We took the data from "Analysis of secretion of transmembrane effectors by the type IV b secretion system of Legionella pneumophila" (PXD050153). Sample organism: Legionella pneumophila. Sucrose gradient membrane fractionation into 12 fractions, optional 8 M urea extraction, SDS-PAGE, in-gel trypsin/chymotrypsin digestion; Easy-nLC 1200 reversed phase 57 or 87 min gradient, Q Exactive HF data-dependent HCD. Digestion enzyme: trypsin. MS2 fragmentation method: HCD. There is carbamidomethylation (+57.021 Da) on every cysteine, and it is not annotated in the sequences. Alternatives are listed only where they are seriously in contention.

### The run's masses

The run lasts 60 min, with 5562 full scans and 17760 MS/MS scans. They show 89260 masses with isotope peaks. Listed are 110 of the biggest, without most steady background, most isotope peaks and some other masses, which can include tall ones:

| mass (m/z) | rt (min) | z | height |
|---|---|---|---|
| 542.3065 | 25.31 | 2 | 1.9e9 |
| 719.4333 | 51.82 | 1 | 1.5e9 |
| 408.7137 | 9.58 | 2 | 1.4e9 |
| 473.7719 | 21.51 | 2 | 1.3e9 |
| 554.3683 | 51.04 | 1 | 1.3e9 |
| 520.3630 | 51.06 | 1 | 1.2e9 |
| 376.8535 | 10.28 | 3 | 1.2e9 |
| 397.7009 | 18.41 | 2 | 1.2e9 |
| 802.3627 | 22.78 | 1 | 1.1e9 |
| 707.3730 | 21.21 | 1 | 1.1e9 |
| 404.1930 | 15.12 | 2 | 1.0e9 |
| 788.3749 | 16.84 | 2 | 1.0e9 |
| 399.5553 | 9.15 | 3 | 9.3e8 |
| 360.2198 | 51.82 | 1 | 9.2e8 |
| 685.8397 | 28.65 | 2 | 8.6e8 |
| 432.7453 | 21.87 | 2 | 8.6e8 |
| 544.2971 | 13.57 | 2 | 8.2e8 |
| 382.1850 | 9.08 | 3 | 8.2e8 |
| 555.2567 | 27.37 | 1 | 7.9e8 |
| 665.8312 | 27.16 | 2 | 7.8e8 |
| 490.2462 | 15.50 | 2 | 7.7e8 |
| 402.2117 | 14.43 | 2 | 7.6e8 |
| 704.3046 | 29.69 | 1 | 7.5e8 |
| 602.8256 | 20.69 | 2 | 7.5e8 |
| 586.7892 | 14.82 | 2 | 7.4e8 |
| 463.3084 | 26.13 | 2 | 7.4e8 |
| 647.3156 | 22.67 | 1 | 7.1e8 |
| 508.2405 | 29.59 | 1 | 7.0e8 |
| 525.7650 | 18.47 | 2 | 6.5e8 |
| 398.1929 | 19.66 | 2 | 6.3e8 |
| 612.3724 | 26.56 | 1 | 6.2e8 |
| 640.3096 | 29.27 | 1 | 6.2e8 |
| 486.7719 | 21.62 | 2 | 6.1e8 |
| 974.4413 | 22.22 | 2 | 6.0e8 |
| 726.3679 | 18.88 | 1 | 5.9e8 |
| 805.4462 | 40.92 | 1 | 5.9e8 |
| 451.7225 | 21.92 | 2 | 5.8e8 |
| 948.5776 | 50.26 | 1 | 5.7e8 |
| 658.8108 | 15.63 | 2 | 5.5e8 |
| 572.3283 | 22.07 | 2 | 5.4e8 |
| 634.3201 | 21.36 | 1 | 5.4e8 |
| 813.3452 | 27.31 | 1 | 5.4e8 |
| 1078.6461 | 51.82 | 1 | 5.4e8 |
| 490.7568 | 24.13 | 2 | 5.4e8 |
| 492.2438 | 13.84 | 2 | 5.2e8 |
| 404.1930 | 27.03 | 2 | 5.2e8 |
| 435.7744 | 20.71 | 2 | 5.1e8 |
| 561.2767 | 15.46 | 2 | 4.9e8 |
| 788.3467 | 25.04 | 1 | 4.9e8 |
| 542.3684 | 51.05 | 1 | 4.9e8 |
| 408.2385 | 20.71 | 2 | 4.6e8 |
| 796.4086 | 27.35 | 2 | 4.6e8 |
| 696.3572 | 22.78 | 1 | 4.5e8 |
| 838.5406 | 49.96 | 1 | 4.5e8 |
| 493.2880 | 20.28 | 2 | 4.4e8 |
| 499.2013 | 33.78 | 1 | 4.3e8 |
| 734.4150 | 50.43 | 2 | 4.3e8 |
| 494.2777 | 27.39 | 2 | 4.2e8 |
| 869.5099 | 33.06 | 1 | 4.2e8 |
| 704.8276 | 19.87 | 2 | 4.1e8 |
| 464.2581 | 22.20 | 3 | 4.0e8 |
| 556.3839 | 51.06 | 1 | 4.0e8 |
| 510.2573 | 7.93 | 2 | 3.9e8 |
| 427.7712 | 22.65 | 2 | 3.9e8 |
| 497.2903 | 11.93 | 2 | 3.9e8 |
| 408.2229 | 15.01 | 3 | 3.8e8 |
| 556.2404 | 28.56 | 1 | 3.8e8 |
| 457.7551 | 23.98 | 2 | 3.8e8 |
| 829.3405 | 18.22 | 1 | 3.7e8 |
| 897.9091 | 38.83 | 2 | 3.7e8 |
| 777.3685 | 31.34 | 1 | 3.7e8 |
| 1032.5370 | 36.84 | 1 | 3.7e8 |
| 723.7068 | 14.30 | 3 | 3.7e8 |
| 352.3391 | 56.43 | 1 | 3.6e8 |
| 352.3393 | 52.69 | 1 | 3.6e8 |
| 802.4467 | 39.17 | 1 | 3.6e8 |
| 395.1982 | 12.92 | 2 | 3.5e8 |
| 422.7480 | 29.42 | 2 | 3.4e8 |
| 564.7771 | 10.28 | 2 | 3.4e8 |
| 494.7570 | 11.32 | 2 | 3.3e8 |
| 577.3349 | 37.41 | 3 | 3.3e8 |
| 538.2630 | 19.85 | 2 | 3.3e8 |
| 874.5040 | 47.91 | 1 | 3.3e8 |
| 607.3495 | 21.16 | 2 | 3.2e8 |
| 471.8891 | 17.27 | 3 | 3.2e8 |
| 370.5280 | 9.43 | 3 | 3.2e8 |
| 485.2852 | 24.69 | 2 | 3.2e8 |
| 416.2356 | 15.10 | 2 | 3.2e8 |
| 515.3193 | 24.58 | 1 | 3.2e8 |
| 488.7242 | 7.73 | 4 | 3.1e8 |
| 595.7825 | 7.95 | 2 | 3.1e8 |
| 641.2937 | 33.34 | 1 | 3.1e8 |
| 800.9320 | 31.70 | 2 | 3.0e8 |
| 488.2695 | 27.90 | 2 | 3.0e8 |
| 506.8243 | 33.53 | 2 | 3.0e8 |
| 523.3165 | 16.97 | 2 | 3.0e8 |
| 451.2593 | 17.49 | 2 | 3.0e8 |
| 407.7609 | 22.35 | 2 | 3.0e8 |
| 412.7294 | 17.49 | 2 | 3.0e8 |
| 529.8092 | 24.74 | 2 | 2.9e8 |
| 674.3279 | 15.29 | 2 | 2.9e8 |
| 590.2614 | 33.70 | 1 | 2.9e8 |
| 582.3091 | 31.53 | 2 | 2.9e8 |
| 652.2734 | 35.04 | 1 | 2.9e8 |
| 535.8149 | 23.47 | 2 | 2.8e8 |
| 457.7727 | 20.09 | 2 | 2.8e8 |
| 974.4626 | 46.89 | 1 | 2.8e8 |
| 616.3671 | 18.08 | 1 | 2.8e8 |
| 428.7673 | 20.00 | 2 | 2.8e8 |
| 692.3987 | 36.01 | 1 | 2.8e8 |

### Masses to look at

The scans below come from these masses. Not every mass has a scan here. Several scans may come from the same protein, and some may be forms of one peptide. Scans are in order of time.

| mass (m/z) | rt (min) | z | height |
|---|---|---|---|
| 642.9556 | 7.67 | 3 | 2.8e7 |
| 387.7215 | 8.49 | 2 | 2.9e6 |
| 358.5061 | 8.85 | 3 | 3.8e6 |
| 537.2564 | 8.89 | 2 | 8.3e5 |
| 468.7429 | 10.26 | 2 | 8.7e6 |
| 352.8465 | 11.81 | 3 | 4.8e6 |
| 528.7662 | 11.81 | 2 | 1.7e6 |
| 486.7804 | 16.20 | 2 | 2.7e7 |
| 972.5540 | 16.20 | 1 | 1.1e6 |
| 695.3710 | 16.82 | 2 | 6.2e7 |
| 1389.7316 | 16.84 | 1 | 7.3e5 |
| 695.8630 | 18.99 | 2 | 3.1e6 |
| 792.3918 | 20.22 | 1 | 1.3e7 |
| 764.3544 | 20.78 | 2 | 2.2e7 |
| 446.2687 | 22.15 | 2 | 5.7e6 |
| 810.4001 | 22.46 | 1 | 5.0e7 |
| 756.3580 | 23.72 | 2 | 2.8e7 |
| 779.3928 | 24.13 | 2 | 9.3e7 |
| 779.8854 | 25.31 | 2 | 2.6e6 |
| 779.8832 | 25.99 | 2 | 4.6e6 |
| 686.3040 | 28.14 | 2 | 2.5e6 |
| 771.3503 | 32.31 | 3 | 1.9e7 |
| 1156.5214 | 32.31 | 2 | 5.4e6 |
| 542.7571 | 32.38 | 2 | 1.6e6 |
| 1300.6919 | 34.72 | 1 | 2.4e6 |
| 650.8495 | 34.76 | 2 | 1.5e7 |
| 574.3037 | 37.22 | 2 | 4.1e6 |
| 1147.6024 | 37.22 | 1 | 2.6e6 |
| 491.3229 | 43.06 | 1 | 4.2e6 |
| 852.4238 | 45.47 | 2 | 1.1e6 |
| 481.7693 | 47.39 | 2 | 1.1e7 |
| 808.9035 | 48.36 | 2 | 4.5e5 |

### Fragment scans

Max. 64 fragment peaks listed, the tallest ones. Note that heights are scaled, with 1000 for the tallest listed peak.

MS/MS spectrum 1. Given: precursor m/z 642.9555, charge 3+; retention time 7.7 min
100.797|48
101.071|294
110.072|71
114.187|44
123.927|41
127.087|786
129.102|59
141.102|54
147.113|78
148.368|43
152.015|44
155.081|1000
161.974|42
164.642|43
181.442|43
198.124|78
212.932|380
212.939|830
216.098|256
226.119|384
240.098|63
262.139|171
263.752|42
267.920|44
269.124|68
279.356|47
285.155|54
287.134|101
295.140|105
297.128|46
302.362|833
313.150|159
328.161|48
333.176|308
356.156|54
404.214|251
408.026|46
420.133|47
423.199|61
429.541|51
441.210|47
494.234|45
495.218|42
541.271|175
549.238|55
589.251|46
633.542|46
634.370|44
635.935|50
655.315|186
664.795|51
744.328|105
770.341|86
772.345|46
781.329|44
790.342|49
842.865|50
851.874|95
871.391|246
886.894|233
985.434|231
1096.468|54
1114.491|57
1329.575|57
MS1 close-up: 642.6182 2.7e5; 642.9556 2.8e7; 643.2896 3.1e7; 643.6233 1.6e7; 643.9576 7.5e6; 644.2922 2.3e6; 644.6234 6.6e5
Matched peaks: 101.071 [immonium Q]; 110.072 [immonium H]; 127.087 [a2]; 129.102 [y1-H2O]; 147.113 [y1]; 155.081 [b2]; 198.124 [a3]; 216.098 [int SQ]; 226.119 [b3]; 262.139 [y2]; 269.124 [int ASQ-H2O]; 285.155 [a4]; 287.134 [int ASQ]; 295.140 [b4-H2O]; 313.150 [b4]; 328.161 [y6(2+)]; 333.176 [y3]; 404.214 [y4]; 423.199 [b5-H2O]; 441.210 [b5]; 494.234 [b6-H2O]; 495.218 [b6-NH3]; 541.271 [y5]; 655.315 [y6]; 664.795 [y12(2+)]; 770.341 [y7]; 842.865 [y16-NH3(2+)]; 871.391 [y8]; 886.894 [y17(2+)]; 985.434 [y9]; 1096.468 [y10-NH3]
Peptide: GPASQASSQQNTDNHAADK
Match probability: 0.99
Could also be: n/a

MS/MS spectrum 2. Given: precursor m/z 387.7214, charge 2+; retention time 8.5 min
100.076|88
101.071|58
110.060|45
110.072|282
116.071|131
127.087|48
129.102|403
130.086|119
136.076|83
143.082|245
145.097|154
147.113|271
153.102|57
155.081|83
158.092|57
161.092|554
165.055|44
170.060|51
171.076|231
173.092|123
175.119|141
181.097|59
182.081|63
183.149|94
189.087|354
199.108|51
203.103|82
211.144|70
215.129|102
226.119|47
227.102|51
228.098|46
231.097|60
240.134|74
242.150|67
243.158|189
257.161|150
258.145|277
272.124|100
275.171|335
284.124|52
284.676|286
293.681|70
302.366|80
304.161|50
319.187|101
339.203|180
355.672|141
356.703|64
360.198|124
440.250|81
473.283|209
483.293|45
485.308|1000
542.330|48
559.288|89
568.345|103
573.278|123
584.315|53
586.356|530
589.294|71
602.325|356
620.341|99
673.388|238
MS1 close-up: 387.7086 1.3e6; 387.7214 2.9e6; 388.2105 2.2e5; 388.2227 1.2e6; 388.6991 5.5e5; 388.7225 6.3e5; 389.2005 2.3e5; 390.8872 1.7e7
Matched peaks: 101.071 [immonium Q]; 129.102 [y1-H2O]; 130.086 [y1-NH3]; 147.113 [y1]; 161.092 [a2]; 171.076 [b2-H2O]; 181.097 [int TP-H2O]; 183.149 [int PI-CO]; 189.087 [b2]; 199.108 [int TP]; 211.144 [int PI]; 242.150 [int IQ]; 243.158 [y4(2+)]; 257.161 [y2-H2O]; 258.145 [y2-NH3]; 272.124 [b3-H2O]; 275.171 [y2]; 284.676 [y5-H2O(2+)]; 293.681 [y5(2+)]; 339.203 [int PIQ]; 440.250 [int TPIQ]; 485.308 [y4]; 568.345 [y5-H2O]; 586.356 [y5]; 673.388 [y6]
Peptide: TSTPIQK
Match probability: 0.85
Could also be: n/a

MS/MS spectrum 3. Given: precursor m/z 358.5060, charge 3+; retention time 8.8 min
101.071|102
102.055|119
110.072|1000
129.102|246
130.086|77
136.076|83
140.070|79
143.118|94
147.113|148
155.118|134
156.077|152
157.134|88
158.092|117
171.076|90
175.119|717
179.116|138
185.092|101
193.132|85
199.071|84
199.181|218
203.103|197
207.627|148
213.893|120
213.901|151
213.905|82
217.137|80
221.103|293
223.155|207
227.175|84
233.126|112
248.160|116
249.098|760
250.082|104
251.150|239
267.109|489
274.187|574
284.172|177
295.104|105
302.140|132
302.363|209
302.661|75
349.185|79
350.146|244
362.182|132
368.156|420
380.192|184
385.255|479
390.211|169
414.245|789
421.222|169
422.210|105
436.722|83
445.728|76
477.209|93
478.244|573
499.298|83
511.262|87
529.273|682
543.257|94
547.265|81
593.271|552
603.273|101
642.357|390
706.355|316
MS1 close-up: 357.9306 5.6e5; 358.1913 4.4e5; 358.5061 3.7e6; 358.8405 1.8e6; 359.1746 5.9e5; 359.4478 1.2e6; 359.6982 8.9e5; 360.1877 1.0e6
Matched peaks: 102.055 [immonium E]; 110.072 [immonium H]; 158.092 [y1-NH3]; 175.119 [y1]; 203.103 [a2]; 274.187 [y2]; 350.146 [b3-H2O]; 362.182 [int EHL-H2O]; 368.156 [b3]; 380.192 [int EHL]; 390.211 [y7-CH4SO(2+)]; 414.245 [y4-CH4SO]; 421.222 [y3]; 422.210 [y7(2+)]; 478.244 [y4]; 529.273 [y5-CH4SO]; 593.271 [y5]; 642.357 [y6-CH4SO]; 706.355 [y6]
Peptide: TEHLN[Deamidated]GM[Oxidation]VR
Match probability: 0.99
Could also be: n/a

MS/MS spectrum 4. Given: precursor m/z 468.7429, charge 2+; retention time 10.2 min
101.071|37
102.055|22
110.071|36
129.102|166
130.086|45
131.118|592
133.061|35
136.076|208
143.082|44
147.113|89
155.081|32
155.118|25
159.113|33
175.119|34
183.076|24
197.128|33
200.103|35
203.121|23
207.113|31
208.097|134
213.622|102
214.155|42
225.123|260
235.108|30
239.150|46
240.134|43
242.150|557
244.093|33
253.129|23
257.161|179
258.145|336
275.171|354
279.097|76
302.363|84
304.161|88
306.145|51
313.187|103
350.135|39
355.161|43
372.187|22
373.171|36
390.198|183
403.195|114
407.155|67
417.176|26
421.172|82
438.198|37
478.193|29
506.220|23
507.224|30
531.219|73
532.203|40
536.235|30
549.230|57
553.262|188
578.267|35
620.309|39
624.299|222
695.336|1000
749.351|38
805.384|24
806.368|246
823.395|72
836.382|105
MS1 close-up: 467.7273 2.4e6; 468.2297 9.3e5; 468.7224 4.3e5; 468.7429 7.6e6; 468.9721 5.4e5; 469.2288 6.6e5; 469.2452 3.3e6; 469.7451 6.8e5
Matched peaks: 101.071 [immonium Q]; 129.102 [y1-H2O]; 130.086 [y1-NH3]; 136.076 [immonium Y]; 143.082 [int AA]; 147.113 [y1]; 200.103 [int QA]; 207.113 [int AY-CO]; 214.155 [a2]; 225.123 [b2-NH3]; 235.108 [int AY]; 242.150 [b2]; 244.093 [int DQ]; 257.161 [y2-H2O]; 258.145 [y2-NH3]; 275.171 [y2]; 279.097 [int YD]; 306.145 [int AAY]; 313.187 [b3]; 350.135 [int AYD]; 372.187 [y3-H2O]; 373.171 [y3-NH3]; 390.198 [y3]; 403.195 [y7-H2O(2+)]; 407.155 [int YDQ]; 421.172 [int AAYD]; 478.193 [int AYDQ]; 536.235 [y4-NH3]; 553.262 [y4]; 624.299 [y5]; 695.336 [y6]; 805.384 [y7-H2O]; 806.368 [y7-NH3]; 823.395 [y7]
Peptide: LQAAYDQK
Match probability: 0.99
Could also be: n/a

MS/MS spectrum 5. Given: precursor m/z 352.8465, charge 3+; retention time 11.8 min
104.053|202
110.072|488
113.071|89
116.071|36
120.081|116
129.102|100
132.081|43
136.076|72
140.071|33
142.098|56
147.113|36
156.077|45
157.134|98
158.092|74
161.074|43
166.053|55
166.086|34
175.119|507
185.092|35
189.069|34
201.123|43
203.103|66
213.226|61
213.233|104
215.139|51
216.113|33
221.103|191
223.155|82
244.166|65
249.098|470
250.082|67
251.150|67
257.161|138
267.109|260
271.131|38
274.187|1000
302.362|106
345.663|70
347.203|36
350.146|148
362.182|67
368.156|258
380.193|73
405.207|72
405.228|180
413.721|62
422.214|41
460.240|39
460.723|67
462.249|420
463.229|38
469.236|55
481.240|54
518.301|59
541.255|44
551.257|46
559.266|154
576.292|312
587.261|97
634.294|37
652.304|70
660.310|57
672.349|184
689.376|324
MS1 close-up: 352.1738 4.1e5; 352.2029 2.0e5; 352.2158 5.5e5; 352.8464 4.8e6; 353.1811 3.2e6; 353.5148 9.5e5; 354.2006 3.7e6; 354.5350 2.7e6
Against scan 3, the neutral mass is about 16.98 Da lighter. Shared peaks include scan 3's b3, y1 and y2. Shifted by that mass, divided by the ion's charge: that scan's y5 to 576.292, y6 to 689.376, y7(2+) to 413.721.
Matched peaks: 104.053 [immonium M]; 110.072 [immonium H]; 158.092 [y1-NH3]; 161.074 [int GM-CO]; 175.119 [y1]; 189.069 [int GM]; 203.103 [a2]; 223.155 [int HL-CO]; 249.098 [int EH-H2O]; 251.150 [int HL]; 257.161 [y2-NH3]; 267.109 [int EH]; 274.187 [y2]; 350.146 [b3-H2O]; 362.182 [int EHL-H2O]; 368.156 [b3]; 380.193 [int EHL]; 405.207 [y7-NH3(2+)]; 405.228 [y3]; 413.721 [y7(2+)]; 422.214 [int HLNG]; 462.249 [y4]; 463.229 [b4-H2O]; 469.236 [y8-H2O(2+)]; 481.240 [b4]; 559.266 [y5-NH3]; 576.292 [y5]; 634.294 [b6-H2O]; 652.304 [b6]; 672.349 [y6-NH3]; 689.376 [y6]
Peptide: TEHLNGMVR
Match probability: 0.99
Could also be: n/a

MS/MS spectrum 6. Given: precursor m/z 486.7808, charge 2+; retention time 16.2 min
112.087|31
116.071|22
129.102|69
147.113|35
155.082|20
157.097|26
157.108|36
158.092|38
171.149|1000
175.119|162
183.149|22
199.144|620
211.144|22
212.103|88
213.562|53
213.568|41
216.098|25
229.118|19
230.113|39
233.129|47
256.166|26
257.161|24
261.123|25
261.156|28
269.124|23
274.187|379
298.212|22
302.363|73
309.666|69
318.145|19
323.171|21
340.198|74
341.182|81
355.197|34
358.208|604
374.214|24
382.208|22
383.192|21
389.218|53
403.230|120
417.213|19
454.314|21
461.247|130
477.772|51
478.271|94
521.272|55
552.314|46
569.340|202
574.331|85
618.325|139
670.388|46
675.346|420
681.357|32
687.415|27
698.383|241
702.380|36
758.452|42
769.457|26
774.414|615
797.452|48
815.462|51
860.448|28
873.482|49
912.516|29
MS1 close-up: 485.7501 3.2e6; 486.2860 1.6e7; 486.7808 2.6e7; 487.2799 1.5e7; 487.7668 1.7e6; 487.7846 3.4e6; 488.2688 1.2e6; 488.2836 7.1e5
Matched peaks: 129.102 [y1-H2O]; 147.113 [y1]; 155.082 [int GP]; 157.097 [int VG]; 171.149 [a2]; 199.144 [b2]; 212.103 [int PN]; 233.129 [int PY-CO]; 256.166 [int VVG]; 261.123 [int PY]; 261.156 [y2]; 298.212 [b3]; 309.666 [y5(2+)]; 318.145 [int GPY]; 340.198 [y3-H2O]; 341.182 [y3-NH3]; 358.208 [y3]; 417.213 [int VGPY]; 477.772 [p-H2O(2+)]; 478.271 [p-NH3(2+)]; 521.272 [y4]; 618.325 [y5]; 675.346 [y6]; 774.414 [y7]; 873.482 [y8]
Peptide: VVVGPYPNK
Match probability: 0.99
Could also be: n/a

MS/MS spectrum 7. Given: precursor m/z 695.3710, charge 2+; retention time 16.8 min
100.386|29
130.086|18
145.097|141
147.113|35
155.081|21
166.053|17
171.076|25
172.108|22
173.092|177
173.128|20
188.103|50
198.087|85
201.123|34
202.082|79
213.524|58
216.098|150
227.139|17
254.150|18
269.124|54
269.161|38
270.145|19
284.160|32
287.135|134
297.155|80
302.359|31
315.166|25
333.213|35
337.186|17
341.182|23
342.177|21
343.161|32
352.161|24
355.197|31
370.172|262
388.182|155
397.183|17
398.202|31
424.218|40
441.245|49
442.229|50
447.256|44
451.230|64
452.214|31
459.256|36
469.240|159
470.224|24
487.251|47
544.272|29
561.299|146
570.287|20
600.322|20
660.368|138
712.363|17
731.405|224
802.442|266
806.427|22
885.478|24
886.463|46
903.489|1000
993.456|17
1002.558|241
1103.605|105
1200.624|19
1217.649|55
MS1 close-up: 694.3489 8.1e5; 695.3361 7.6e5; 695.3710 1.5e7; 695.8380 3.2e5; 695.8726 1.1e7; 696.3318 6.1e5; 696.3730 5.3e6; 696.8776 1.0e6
Matched peaks: 130.086 [y1-NH3]; 145.097 [a2]; 147.113 [y1]; 155.081 [b2-H2O]; 173.092 [b2]; 173.128 [int TV-CO]; 188.103 [int NT-CO]; 198.087 [int NT-H2O]; 201.123 [int TV]; 202.082 [int NS]; 216.098 [int NT]; 269.124 [b3-H2O]; 287.135 [b3]; 297.155 [int NTV-H2O]; 315.166 [int NTV]; 333.213 [y3]; 370.172 [b4-H2O]; 388.182 [b4]; 447.256 [y4]; 459.256 [a5]; 469.240 [b5-H2O]; 470.224 [b5-NH3]; 487.251 [b5]; 544.272 [y5-NH3]; 561.299 [y5]; 570.287 [b6-H2O]; 600.322 [y12-H2O(2+)]; 660.368 [y6]; 712.363 [b8-H2O]; 731.405 [y7]; 802.442 [y8]; 885.478 [y9-H2O]; 886.463 [y9-NH3]; 903.489 [y9]; 1002.558 [y10]; 1103.605 [y11]; 1200.624 [y12-NH3]; 1217.649 [y12]
Peptide: TANTVTAAVNNSVK
Match probability: 0.99
Could also be: n/a

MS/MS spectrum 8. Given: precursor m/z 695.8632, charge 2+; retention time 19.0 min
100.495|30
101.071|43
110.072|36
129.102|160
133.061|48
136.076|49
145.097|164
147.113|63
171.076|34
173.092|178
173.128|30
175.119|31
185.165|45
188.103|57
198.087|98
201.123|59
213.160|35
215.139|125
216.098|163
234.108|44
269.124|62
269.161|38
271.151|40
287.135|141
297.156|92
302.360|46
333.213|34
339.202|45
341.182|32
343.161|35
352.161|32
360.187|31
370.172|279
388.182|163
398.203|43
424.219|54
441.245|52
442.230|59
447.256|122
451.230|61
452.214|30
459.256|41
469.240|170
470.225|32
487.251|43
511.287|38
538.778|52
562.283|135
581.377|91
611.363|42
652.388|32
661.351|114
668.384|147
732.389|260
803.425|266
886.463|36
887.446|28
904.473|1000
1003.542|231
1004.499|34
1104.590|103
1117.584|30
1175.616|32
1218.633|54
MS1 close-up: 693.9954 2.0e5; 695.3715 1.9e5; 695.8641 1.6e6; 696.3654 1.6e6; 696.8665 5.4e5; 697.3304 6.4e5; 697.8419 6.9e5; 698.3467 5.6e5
Relative to scan 7, the neutral mass is about 0.98 Da heavier. Recurring here: scan 7's b2, b3, b4, b5, y1, y3 and y4. Moved by the same mass: that scan's y5 to 562.283, y6 to 661.351, y7 to 732.389, y8 to 803.425, y9 to 904.473.
Matched peaks: 129.102 [y1-H2O]; 145.097 [a2]; 147.113 [y1]; 173.092 [b2]; 173.128 [int TV-CO]; 188.103 [int NT-CO]; 198.087 [int NT-H2O]; 201.123 [int TV]; 216.098 [int NT]; 269.124 [b3-H2O]; 287.135 [b3]; 333.213 [y3]; 360.187 [a4]; 370.172 [b4-H2O]; 388.182 [b4]; 447.256 [y4]; 459.256 [a5]; 469.240 [b5-H2O]; 470.225 [b5-NH3]; 487.251 [b5]; 562.283 [y5]; 661.351 [y6]; 732.389 [y7]; 803.425 [y8]; 886.463 [y9-H2O]; 887.446 [y9-NH3]; 904.473 [y9]; 1003.542 [y10]; 1104.590 [y11]; 1218.633 [y12]
Peptide: TANTVTAAVN[Deamidated]NSVK
Match probability: 0.95
Could also be: n/a

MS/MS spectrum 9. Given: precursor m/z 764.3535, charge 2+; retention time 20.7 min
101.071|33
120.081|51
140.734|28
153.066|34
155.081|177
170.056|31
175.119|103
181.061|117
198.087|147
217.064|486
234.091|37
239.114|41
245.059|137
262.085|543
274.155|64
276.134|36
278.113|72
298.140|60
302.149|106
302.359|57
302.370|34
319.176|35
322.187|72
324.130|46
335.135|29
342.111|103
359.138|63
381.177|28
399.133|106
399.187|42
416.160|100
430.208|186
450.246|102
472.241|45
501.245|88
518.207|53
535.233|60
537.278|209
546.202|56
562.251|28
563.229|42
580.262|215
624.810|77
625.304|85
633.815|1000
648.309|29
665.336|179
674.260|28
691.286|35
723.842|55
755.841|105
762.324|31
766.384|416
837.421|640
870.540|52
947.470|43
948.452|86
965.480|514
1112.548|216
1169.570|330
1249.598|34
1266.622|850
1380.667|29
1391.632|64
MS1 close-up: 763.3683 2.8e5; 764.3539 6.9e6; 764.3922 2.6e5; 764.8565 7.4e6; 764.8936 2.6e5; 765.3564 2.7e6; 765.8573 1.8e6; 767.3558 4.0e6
Matched peaks: 101.071 [immonium Q]; 120.081 [immonium F]; 155.081 [int PG]; 175.119 [y1]; 198.087 [b2-CH4SO]; 234.091 [a2]; 245.059 [b2-NH3]; 262.085 [b2]; 276.134 [int FQ]; 302.149 [int PGF]; 322.187 [y2]; 342.111 [b3-NH3]; 359.138 [b3]; 399.133 [b4-NH3]; 416.160 [b4]; 430.208 [int PGFQ]; 450.246 [y4]; 501.245 [int PGFQA]; 535.233 [a5]; 537.278 [y5]; 546.202 [b5-NH3]; 563.229 [b5]; 624.810 [y12-H2O(2+)]; 625.304 [y12-NH3(2+)]; 633.815 [y12(2+)]; 648.309 [y6-NH3]; 665.336 [y6]; 674.260 [b6-NH3]; 691.286 [b6]; 755.841 [p-NH3(2+)]; 762.324 [b7]; 766.384 [y7]; 837.421 [y8]; 947.470 [y9-H2O]; 948.452 [y9-NH3]; 965.480 [y9]; 1112.548 [y10]; 1169.570 [y11]; 1249.598 [y12-NH3]; 1266.622 [y12]; 1380.667 [y13]
Peptide: M[Oxidation]NPGFQATQSGAFR
Match probability: 0.99
Could also be: n/a

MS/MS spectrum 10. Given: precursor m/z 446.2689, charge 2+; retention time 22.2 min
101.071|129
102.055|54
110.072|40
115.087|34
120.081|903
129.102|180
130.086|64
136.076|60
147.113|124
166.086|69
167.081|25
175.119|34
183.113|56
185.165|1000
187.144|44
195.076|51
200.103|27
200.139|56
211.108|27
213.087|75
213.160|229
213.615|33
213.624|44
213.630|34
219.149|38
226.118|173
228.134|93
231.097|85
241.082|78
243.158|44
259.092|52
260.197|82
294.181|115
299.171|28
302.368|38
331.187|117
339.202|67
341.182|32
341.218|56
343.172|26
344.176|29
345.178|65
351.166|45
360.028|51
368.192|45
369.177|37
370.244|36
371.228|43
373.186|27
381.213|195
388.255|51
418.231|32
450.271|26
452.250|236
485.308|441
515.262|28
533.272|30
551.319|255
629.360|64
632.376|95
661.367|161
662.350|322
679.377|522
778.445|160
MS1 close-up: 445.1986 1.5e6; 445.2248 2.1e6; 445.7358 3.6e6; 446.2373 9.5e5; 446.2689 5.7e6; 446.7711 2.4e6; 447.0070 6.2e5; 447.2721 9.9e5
Matched peaks: 101.071 [immonium Q]; 120.081 [immonium F]; 129.102 [y1-H2O]; 130.086 [y1-NH3]; 147.113 [y1]; 185.165 [a2]; 200.139 [int VQ-CO]; 213.160 [b2]; 228.134 [int VQ]; 294.181 [y2]; 299.171 [int QVA]; 331.187 [y6-H2O(2+)]; 341.218 [b3]; 381.213 [y3]; 452.250 [y4]; 551.319 [y5]; 661.367 [y6-H2O]; 662.350 [y6-NH3]; 679.377 [y6]; 778.445 [y7]
Peptide: LVQVASFK
Match probability: 0.99
Could also be: n/a

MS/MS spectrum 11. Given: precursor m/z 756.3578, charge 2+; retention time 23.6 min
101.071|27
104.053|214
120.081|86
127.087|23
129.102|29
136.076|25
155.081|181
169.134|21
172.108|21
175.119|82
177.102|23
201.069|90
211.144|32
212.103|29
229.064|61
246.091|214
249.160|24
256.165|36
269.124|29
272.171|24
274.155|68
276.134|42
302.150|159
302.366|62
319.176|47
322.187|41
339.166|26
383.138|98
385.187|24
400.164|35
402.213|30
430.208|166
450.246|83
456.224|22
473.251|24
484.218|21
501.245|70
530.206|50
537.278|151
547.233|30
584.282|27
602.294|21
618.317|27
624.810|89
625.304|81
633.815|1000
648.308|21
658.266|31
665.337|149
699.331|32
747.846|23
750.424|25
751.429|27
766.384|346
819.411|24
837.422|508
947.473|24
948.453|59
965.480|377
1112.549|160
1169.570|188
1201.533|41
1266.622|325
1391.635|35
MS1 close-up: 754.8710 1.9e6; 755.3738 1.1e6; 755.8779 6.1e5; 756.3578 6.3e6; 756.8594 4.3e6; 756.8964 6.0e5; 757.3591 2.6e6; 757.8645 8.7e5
Against scan 9, this peptide measures about 15.99 Da lighter. Recurring here: scan 9's y6, y7, y8, y9, y10, y11, y12 and y12(2+). Moved by the same mass: scan 9's b2 to 246.091, b4 to 400.164, b5 to 547.233.
Matched peaks: 101.071 [immonium Q]; 104.053 [immonium M]; 120.081 [immonium F]; 127.087 [int PG-CO]; 155.081 [int PG]; 175.119 [y1]; 212.103 [int NP]; 229.064 [b2-NH3]; 246.091 [b2]; 269.124 [int NPG]; 276.134 [int FQ]; 302.150 [int PGF]; 322.187 [y2]; 383.138 [b4-NH3]; 400.164 [b4]; 430.208 [int PGFQ]; 450.246 [y4]; 501.245 [int PGFQA]; 530.206 [b5-NH3]; 537.278 [y5]; 547.233 [b5]; 602.294 [int PGFQAT]; 624.810 [y12-H2O(2+)]; 625.304 [y12-NH3(2+)]; 633.815 [y12(2+)]; 648.308 [y6-NH3]; 658.266 [b6-NH3]; 665.337 [y6]; 747.846 [p-NH3(2+)]; 766.384 [y7]; 819.411 [y8-H2O]; 837.422 [y8]; 947.473 [y9-H2O]; 948.453 [y9-NH3]; 965.480 [y9]; 1112.549 [y10]; 1169.570 [y11]; 1266.622 [y12]
Peptide: MNPGFQATQSGAFR
Match probability: 0.98
Could also be: n/a

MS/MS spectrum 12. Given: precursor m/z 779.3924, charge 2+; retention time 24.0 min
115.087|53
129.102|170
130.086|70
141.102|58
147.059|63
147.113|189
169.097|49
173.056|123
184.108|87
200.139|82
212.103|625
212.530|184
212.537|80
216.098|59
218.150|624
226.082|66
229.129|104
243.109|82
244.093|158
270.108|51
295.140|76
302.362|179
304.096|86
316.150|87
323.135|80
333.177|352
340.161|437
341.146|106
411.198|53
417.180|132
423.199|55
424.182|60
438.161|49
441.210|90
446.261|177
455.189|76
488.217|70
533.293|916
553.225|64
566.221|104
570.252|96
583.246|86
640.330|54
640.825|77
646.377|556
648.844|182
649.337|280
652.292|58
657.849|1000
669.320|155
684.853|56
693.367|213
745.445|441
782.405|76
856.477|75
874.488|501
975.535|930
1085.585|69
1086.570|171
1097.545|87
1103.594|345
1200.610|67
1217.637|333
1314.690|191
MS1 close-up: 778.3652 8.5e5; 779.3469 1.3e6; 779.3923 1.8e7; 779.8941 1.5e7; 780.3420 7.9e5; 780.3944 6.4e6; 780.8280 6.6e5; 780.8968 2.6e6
Matched peaks: 129.102 [y1-H2O]; 130.086 [y1-NH3]; 141.102 [int AP-CO]; 147.113 [y1]; 169.097 [int AP]; 173.056 [b2]; 184.108 [int PN-CO]; 200.139 [y2-H2O]; 212.103 [int PN]; 216.098 [a3]; 218.150 [y2]; 226.082 [b3-H2O]; 243.109 [int NQ]; 244.093 [b3]; 316.150 [y3-NH3]; 323.135 [b4-H2O]; 333.177 [y3]; 340.161 [int PNQ]; 341.146 [b4]; 411.198 [int APNQ]; 438.161 [b5-NH3]; 441.210 [int PNQT]; 446.261 [y4]; 455.189 [b5]; 533.293 [y5]; 566.221 [b6-NH3]; 570.252 [int PNQTE]; 583.246 [b6]; 646.377 [y6]; 648.844 [y12-H2O(2+)]; 649.337 [y12-NH3(2+)]; 657.849 [y12(2+)]; 669.320 [int PNQTEV]; 684.853 [y13-NH3(2+)]; 693.367 [y13(2+)]; 745.445 [y7]; 856.477 [y8-H2O]; 874.488 [y8]; 975.535 [y9]; 1085.585 [y10-H2O]; 1086.570 [y10-NH3]; 1103.594 [y10]; 1200.610 [y11-NH3]; 1217.637 [y11]; 1314.690 [y12]
Peptide: GDAPNQTEVISLDAK
Match probability: 0.99
Could also be: n/a

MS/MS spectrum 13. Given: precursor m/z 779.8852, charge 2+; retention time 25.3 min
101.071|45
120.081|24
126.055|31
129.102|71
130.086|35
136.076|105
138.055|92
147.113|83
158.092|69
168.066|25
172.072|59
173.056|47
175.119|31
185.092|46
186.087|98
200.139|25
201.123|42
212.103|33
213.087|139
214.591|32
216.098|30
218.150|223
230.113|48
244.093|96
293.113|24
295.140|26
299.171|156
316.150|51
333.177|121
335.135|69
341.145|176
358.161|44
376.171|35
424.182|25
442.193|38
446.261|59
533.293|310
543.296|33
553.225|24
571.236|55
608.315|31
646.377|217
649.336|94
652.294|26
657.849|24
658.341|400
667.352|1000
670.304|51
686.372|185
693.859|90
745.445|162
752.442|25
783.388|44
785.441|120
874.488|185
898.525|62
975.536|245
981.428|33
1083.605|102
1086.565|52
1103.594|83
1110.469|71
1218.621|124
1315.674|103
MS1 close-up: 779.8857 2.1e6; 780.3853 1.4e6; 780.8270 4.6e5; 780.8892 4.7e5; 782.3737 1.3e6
Relative to scan 12, this peptide measures about 0.99 Da heavier. Recurring here: that scan's y3, y4, y5, y6, y7, y8, y9 and y10. Shifted by that mass, divided by the ion's charge: that scan's y11 to 1218.621, y12 to 1315.674, y12(2+) to 658.341, y13(2+) to 693.859.
Matched peaks: 101.071 [immonium Q]; 129.102 [y1-H2O]; 130.086 [y1-NH3]; 147.113 [y1]; 173.056 [b2]; 185.092 [int PN[Deamidated]-CO]; 200.139 [y2-H2O]; 201.123 [y2-NH3]; 212.103 [int QT-H2O]; 213.087 [int PN[Deamidated]]; 216.098 [a3]; 218.150 [y2]; 230.113 [int QT]; 244.093 [b3]; 316.150 [y3-NH3]; 333.177 [y3]; 341.145 [b4]; 442.193 [int PN[Deamidated]QT]; 446.261 [y4]; 533.293 [y5]; 543.296 [y10-H2O(2+)]; 571.236 [int PN[Deamidated]QTE]; 646.377 [y6]; 649.336 [y12-H2O(2+)]; 658.341 [y12(2+)]; 670.304 [int PN[Deamidated]QTEV]; 693.859 [y13(2+)]; 745.445 [y7]; 874.488 [y8]; 975.536 [y9]; 1086.565 [y10-NH3]; 1103.594 [y10]; 1218.621 [y11]; 1315.674 [y12]
Peptide: GDAPN[Deamidated]QTEVISLDAK
Match probability: 0.95
Could also be: n/a

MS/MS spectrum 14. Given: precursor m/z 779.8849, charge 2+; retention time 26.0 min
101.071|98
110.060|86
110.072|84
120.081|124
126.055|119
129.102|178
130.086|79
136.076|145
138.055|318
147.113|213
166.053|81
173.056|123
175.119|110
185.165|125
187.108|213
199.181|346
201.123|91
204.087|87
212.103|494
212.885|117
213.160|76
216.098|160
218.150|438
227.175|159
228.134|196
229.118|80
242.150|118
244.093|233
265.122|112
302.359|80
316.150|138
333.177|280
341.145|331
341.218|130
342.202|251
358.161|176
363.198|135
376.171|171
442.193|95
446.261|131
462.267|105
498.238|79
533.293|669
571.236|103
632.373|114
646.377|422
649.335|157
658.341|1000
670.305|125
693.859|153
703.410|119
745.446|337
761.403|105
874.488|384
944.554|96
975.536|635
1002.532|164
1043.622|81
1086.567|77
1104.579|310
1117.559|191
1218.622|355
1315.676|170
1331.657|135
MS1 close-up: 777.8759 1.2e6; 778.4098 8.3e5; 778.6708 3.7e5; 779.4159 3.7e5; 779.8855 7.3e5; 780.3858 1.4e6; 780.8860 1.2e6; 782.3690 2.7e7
Same precursor as scan 13. A modification may sit on another residue here, which would move the fragments between the two sites. Recurring here: that scan's y6, y7, y8, y9, y11, y12, y12(2+) and y13(2+).
Matched peaks: 129.102 [y1-H2O]; 130.086 [y1-NH3]; 147.113 [y1]; 173.056 [b2]; 185.165 [int VI-CO]; 201.123 [y2-NH3]; 212.103 [int PN]; 213.160 [int VI]; 216.098 [a3]; 218.150 [y2]; 229.118 [int EV]; 244.093 [b3]; 316.150 [y3-NH3]; 333.177 [y3]; 341.145 [b4]; 342.202 [int EVI]; 442.193 [int PNQ[Deamidated]T]; 446.261 [y4]; 533.293 [y5]; 571.236 [int PNQ[Deamidated]TE]; 646.377 [y6]; 649.335 [y12-H2O(2+)]; 658.341 [y12(2+)]; 670.305 [int PNQ[Deamidated]TEV]; 693.859 [y13(2+)]; 745.446 [y7]; 874.488 [y8]; 975.536 [y9]; 1086.567 [y10-H2O]; 1104.579 [y10]; 1218.622 [y11]; 1315.676 [y12]
Peptide: GDAPNQ[Deamidated]TEVISLDAK
Match probability: 0.98
Could also be: n/a

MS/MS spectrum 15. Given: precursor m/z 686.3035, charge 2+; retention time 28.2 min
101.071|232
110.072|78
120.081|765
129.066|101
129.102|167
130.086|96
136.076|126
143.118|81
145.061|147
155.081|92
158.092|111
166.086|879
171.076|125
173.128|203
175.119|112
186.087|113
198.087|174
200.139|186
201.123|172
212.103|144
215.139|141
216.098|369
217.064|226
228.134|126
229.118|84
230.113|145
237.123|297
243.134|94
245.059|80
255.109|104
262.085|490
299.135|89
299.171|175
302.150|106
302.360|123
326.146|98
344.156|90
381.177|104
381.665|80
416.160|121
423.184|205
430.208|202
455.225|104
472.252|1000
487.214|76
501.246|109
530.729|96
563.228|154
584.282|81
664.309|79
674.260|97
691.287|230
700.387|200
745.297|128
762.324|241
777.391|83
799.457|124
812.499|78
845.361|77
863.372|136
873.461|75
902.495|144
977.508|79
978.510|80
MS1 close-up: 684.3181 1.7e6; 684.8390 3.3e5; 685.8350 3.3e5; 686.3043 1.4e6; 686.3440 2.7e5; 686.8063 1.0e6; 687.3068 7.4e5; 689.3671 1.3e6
Against scan 9, this peptide measures about 156.10 Da lighter. The peaks in common include scan 9's b2, b4, b5, b6 and b7. Moved by the same mass: scan 9's y2 to 166.086 (y1 here), y5 to 381.177 (y4 here).
Matched peaks: 101.071 [immonium Q]; 120.081 [immonium F]; 166.086 [y1]; 198.087 [b2-CH4SO]; 216.098 [int SGA]; 237.123 [y2]; 245.059 [b2-NH3]; 262.085 [b2]; 302.150 [int PGF]; 344.156 [int QSGA]; 381.177 [y4]; 416.160 [b4]; 430.208 [int PGFQ]; 501.246 [int PGFQA]; 563.228 [b5]; 674.260 [b6-NH3]; 691.287 [b6]; 745.297 [b7-NH3]; 762.324 [b7]; 845.361 [b8-H2O]; 863.372 [b8]
Peptide: M[Oxidation]NPGFQATQSGAF
Match probability: 0.99
Could also be: n/a

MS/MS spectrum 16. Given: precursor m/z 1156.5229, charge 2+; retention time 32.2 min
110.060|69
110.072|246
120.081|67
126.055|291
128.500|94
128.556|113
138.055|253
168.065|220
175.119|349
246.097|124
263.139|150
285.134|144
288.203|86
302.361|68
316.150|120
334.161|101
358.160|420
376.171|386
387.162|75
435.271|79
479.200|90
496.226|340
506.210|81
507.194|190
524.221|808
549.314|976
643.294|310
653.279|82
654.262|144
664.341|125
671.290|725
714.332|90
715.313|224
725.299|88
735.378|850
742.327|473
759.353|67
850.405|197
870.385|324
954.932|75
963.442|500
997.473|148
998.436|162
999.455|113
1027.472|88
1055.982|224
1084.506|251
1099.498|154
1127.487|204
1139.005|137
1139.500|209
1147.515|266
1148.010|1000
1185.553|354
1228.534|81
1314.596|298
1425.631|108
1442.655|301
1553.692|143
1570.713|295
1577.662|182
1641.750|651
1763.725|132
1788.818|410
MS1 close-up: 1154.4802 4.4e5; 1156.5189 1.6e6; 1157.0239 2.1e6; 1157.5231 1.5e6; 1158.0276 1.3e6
Matched peaks: 110.072 [immonium H]; 120.081 [immonium F]; 175.119 [y1]; 285.134 [int HF]; 288.203 [y2]; 387.162 [b5]; 435.271 [y3]; 496.226 [a6]; 506.210 [b6-H2O]; 507.194 [b6-NH3]; 524.221 [b6]; 549.314 [y4]; 643.294 [a7]; 653.279 [b7-H2O]; 654.262 [b7-NH3]; 664.341 [y5]; 671.290 [b7]; 714.332 [a8]; 725.299 [b8-NH3]; 735.378 [y6]; 742.327 [b8]; 850.405 [y7]; 870.385 [b9]; 954.932 [y16-NH3(2+)]; 963.442 [y16(2+)]; 997.473 [y8]; 998.436 [b10]; 1027.472 [y18(2+)]; 1055.982 [y19(2+)]; 1084.506 [y9]; 1099.498 [y20(2+)]; 1127.487 [b11]; 1147.515 [p-H2O(2+)]; 1148.010 [p-NH3(2+)]; 1185.553 [y10]; 1228.534 [b12]; 1314.596 [y11]; 1425.631 [y12-NH3]; 1442.655 [y12]; 1553.692 [y13-NH3]; 1570.713 [y13]; 1577.662 [b15]; 1641.750 [y14]; 1763.725 [b17]; 1788.818 [y15]
Peptide: NSGGAHFAQQETSFDADNFLR
Match probability: 0.99
Could also be: n/a

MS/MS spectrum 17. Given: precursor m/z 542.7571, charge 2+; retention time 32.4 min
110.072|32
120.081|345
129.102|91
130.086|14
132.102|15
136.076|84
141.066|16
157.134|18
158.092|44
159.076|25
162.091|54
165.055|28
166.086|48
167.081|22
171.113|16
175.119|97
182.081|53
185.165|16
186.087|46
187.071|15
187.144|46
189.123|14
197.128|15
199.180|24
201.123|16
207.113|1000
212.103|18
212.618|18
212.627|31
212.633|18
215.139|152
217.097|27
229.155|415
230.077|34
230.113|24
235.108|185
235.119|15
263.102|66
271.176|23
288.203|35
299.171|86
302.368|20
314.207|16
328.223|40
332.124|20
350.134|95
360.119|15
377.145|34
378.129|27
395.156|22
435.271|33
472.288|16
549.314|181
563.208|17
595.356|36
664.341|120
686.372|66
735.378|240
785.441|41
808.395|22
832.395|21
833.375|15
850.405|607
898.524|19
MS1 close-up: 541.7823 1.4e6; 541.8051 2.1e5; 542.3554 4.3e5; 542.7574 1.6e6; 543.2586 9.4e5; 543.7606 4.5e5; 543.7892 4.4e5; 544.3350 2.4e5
Relative to scan 16, the neutral mass is about 1227.53 Da lighter. Shared peaks include that scan's y1, y2, y3, y4, y5, y6 and y7. Shifted by that mass: that scan's b15 to 350.134 (b3 here).
Matched peaks: 120.081 [immonium F]; 158.092 [y1-NH3]; 159.076 [int DA-CO]; 175.119 [y1]; 187.071 [int DA]; 207.113 [a2]; 217.097 [b2-H2O]; 230.077 [int DN]; 235.108 [b2]; 263.102 [int FD]; 271.176 [y2-NH3]; 288.203 [y2]; 332.124 [b3-H2O]; 350.134 [b3]; 377.145 [int DNF]; 435.271 [y3]; 549.314 [y4]; 664.341 [y5]; 735.378 [y6]; 832.395 [y7-H2O]; 833.375 [y7-NH3]; 850.405 [y7]
Peptide: SFDADNFLR
Match probability: 0.99
Could also be: n/a

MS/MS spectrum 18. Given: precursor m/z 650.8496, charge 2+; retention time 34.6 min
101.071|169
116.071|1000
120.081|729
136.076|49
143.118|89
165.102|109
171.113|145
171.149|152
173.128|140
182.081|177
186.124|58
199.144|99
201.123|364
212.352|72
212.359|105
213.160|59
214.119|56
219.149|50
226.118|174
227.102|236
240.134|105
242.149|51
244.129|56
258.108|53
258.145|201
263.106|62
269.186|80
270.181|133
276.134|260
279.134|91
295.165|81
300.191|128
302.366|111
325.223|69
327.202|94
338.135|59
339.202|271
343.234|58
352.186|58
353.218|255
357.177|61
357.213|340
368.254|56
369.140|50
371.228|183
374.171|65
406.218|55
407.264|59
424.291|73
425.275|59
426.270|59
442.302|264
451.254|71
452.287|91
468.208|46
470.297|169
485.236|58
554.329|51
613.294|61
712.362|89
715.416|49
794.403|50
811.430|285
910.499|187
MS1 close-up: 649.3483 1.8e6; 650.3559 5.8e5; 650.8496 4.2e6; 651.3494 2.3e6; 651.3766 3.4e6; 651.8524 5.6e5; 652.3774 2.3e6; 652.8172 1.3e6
Matched peaks: 101.071 [immonium Q]; 116.071 [y1]; 120.081 [immonium F]; 171.149 [a2]; 199.144 [b2]; 214.119 [int VGG]; 226.118 [y2-H2O]; 227.102 [y2-NH3]; 244.129 [y2]; 327.202 [int VGGI]; 357.177 [int QEV]; 374.171 [y3-NH3]; 426.270 [b5]; 485.236 [int QQEV]; 554.329 [b6]; 794.403 [b8-NH3]; 811.430 [b8]; 910.499 [b9]
Peptide: VVGGIQQEVFQP
Match probability: 0.99
Could also be: n/a

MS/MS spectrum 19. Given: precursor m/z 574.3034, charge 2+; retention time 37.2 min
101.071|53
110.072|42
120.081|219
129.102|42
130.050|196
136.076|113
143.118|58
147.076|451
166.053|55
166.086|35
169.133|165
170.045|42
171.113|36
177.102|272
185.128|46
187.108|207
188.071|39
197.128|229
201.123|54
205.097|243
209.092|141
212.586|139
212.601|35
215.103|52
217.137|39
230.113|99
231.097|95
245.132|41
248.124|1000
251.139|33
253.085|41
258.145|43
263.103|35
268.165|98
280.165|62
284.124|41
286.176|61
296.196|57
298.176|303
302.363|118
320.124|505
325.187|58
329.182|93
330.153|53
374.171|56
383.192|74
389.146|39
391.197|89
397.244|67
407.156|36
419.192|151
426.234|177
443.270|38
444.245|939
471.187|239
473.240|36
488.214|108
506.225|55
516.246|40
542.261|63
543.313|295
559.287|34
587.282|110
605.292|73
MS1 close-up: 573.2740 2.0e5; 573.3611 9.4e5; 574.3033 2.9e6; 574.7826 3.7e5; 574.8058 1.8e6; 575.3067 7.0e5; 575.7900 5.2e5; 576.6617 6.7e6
Matched peaks: 101.071 [immonium Q]; 120.081 [immonium F]; 130.050 [y1-NH3]; 147.076 [y1]; 169.133 [int VP-CO]; 177.102 [a2]; 187.108 [int VS]; 197.128 [int VP]; 201.123 [int VT]; 205.097 [b2]; 215.103 [int DV]; 230.113 [y2-H2O]; 231.097 [y2-NH3]; 248.124 [y2]; 263.103 [int FD]; 268.165 [int VSV-H2O]; 280.165 [int PVT-H2O]; 286.176 [int VSV]; 296.196 [int VVP]; 298.176 [int PVT]; 320.124 [b3]; 329.182 [y3-H2O]; 391.197 [a4]; 397.244 [int VPVT]; 419.192 [b4]; 426.234 [y4-H2O]; 444.245 [y4]; 488.214 [b5-H2O]; 506.225 [b5]; 543.313 [y5]; 587.282 [b6-H2O]; 605.292 [b6]
Peptide: GFDVSVVPVTQ
Match probability: 0.99
Could also be: n/a

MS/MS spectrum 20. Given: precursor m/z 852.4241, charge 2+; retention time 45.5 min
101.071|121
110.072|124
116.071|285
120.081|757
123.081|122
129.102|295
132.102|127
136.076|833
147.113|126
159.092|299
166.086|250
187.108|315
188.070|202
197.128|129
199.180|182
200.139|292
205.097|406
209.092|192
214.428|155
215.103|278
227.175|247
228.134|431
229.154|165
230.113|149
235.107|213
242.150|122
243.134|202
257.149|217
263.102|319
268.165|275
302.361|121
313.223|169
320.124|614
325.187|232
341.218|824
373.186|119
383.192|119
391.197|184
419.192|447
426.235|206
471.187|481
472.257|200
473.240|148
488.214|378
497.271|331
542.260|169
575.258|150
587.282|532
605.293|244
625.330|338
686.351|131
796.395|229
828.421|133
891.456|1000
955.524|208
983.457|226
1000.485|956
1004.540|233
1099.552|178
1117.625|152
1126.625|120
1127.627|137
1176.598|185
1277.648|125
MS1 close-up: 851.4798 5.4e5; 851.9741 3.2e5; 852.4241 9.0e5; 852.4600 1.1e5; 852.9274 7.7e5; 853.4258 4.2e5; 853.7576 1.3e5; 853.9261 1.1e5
Compared with scan 19, this peptide measures about 556.24 Da heavier. The peaks in common include scan 19's b2, b3, b4 and b6. Moved by the same mass: that scan's y4 to 1000.485 (y9 here), y5 to 1099.552 (y10 here).
Matched peaks: 101.071 [immonium Q]; 120.081 [immonium F]; 159.092 [immonium W]; 205.097 [b2]; 320.124 [b3]; 391.197 [a4]; 419.192 [b4]; 426.235 [int PVTQ]; 488.214 [b5-H2O]; 497.271 [int PVTQA]; 575.258 [y5]; 587.282 [b6-H2O]; 605.293 [b6]; 625.330 [int PVTQAQ]; 686.351 [b7-H2O]; 983.457 [y9-NH3]; 1000.485 [y9]; 1099.552 [y10]
Peptide: GFDVSVVPVTQAQGNW
Match probability: 0.90
Could also be: n/a

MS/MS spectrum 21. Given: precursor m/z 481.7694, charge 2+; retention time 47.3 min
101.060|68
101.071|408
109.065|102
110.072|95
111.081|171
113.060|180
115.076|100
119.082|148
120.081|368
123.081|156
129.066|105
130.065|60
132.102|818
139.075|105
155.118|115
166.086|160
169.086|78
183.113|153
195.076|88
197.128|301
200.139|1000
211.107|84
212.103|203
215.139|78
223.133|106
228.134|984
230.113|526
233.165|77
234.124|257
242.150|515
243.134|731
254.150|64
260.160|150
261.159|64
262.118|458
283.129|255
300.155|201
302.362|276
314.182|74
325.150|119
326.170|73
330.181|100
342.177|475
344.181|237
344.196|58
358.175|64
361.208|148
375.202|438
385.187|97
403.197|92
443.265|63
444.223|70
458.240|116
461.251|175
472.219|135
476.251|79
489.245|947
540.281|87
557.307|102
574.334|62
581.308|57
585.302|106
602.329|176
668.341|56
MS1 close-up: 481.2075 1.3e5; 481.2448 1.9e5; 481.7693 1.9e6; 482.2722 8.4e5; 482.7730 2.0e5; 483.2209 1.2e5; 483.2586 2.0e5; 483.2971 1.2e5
Matched peaks: none
Peptide: no peptide assigned

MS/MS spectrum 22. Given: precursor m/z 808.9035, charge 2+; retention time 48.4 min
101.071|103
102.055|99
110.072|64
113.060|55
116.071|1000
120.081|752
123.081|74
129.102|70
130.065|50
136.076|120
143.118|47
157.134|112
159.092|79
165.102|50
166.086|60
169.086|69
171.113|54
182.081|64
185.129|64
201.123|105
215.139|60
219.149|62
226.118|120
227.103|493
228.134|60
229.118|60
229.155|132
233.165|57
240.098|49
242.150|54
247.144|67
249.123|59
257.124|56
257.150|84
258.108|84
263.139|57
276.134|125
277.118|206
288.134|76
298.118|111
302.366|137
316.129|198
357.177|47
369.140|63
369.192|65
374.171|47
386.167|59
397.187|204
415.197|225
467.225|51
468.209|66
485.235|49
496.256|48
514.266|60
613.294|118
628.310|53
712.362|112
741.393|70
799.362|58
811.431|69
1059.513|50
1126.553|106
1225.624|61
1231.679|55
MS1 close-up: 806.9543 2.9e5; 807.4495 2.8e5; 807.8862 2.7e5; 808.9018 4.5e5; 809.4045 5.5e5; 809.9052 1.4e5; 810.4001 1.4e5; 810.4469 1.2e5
Matched peaks: 101.071 [immonium Q]; 102.055 [a1]; 116.071 [y1]; 120.081 [immonium F]; 143.118 [int GI-CO]; 159.092 [immonium W]; 171.113 [int GI]; 201.123 [int EV-CO]; 219.149 [int VF-CO]; 227.103 [y2-H2O]; 228.134 [int GGI]; 229.118 [int EV]; 240.098 [int QE-H2O]; 242.150 [int IQ]; 247.144 [int VF]; 249.123 [int FQ[Deamidated]-CO]; 257.124 [int QQ]; 258.108 [int QE]; 277.118 [int FQ[Deamidated]]; 288.134 [a2]; 298.118 [b2-H2O]; 316.129 [b2]; 357.177 [int QEV]; 374.171 [y3-H2O]; 386.167 [int QQE]; 397.187 [b3-H2O]; 415.197 [b3]; 485.235 [int QQEV]; 496.256 [b4-H2O]; 514.266 [b4]; 628.310 [b6]; 741.393 [b7]; 1126.553 [b10]; 1225.624 [b11]
Peptide: EWVVGGIQQEVFQ[Deamidated]P
Match probability: 0.55
Could also be: EWVVGGIQQEVFQP selected as M+1 (prob. 0.25); EWVVGGIQQ[Deamidated]EVFQP (prob. 0.05)
Either deamidation, or the instrument picked a heavier isotope.

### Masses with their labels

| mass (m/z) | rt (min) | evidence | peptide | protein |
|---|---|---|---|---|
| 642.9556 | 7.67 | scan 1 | GPASQASSQQNTDNHAADK | SPOR domain-containing protein (A0AAN5T0Z7) |
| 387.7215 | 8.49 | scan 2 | TSTPIQK | SPOR domain-containing protein (A0AAN5T0Z7) |
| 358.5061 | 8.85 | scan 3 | TEHLN[Deamidated]GM[Oxidation]VR | SPOR domain-containing protein (A0AAN5T0Z7) |
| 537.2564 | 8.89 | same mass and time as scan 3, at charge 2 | TEHLN[Deamidated]GM[Oxidation]VR | SPOR domain-containing protein (A0AAN5T0Z7) |
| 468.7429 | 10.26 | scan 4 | LQAAYDQK | Tim44-like domain-containing protein (A0A128NSE3) |
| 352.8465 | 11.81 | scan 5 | TEHLNGMVR | SPOR domain-containing protein (A0AAN5T0Z7) |
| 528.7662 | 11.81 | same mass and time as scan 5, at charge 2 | TEHLNGMVR | SPOR domain-containing protein (A0AAN5T0Z7) |
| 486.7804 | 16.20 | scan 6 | VVVGPYPNK | SPOR domain-containing protein (A0AAN5T0Z7) |
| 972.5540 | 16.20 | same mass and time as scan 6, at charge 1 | VVVGPYPNK | SPOR domain-containing protein (A0AAN5T0Z7) |
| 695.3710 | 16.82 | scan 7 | TANTVTAAVNNSVK | SPOR domain-containing protein (A0AAN5T0Z7) |
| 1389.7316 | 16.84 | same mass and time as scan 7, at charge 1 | TANTVTAAVNNSVK | SPOR domain-containing protein (A0AAN5T0Z7) |
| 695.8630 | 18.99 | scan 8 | TANTVTAAVN[Deamidated]NSVK | SPOR domain-containing protein (A0AAN5T0Z7) |
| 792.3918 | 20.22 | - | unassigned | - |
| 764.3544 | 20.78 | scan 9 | M[Oxidation]NPGFQATQSGAFR | Tim44-like domain-containing protein (A0A128NSE3) |
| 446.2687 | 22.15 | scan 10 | LVQVASFK | SPOR domain-containing protein (A0AAN5T0Z7) |
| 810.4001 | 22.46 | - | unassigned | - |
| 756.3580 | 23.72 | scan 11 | MNPGFQATQSGAFR | Tim44-like domain-containing protein (A0A128NSE3) |
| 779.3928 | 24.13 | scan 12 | GDAPNQTEVISLDAK | Tim44-like domain-containing protein (A0A128NSE3) |
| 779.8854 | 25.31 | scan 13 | GDAPN[Deamidated]QTEVISLDAK | Tim44-like domain-containing protein (A0A128NSE3) |
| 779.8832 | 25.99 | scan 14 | GDAPNQ[Deamidated]TEVISLDAK | Tim44-like domain-containing protein (A0A128NSE3) |
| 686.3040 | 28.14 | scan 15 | M[Oxidation]NPGFQATQSGAF | Tim44-like domain-containing protein (A0A128NSE3) |
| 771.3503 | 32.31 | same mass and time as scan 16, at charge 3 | NSGGAHFAQQETSFDADNFLR | Tim44-like domain-containing protein (A0A128NSE3) |
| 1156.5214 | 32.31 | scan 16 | NSGGAHFAQQETSFDADNFLR | Tim44-like domain-containing protein (A0A128NSE3) |
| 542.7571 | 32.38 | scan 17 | SFDADNFLR | Tim44-like domain-containing protein (A0A128NSE3) |
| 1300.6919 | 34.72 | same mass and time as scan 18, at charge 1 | VVGGIQQEVFQP | Tim44-like domain-containing protein (A0A128NSE3) |
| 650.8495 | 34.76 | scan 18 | VVGGIQQEVFQP | Tim44-like domain-containing protein (A0A128NSE3) |
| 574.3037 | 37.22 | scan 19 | GFDVSVVPVTQ | SPOR domain-containing protein (A0AAN5T0Z7) |
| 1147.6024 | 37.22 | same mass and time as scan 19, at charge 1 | GFDVSVVPVTQ | SPOR domain-containing protein (A0AAN5T0Z7) |
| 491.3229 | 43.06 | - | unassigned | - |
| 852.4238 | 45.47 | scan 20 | GFDVSVVPVTQAQGNW | SPOR domain-containing protein (A0AAN5T0Z7) |
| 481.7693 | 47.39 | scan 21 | unassigned | - |
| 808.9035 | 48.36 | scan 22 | EWVVGGIQQEVFQ[Deamidated]P (uncertain) | Tim44-like domain-containing protein (A0A128NSE3) |

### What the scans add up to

- Scans 1, 2, 3, 5, 6, 7, 8, 10, 19 and 20: 8 peptides of SPOR domain-containing protein (JBJ86_09655, A0AAN5T0Z7). These scans cover residues 88-127, 158-165, 181-196, 199-207 and 220-228 of its 232 residues.
- Scans 4, 9, 11, 12, 13, 14, 15, 16, 17, 18 and 22: 8 peptides of Tim44-like domain-containing protein (NCTC12000_02818, A0A128NSE3). These scans cover residues 110-123, 138-158, 167-174, 199-213 and 257-270 of its 270 residues.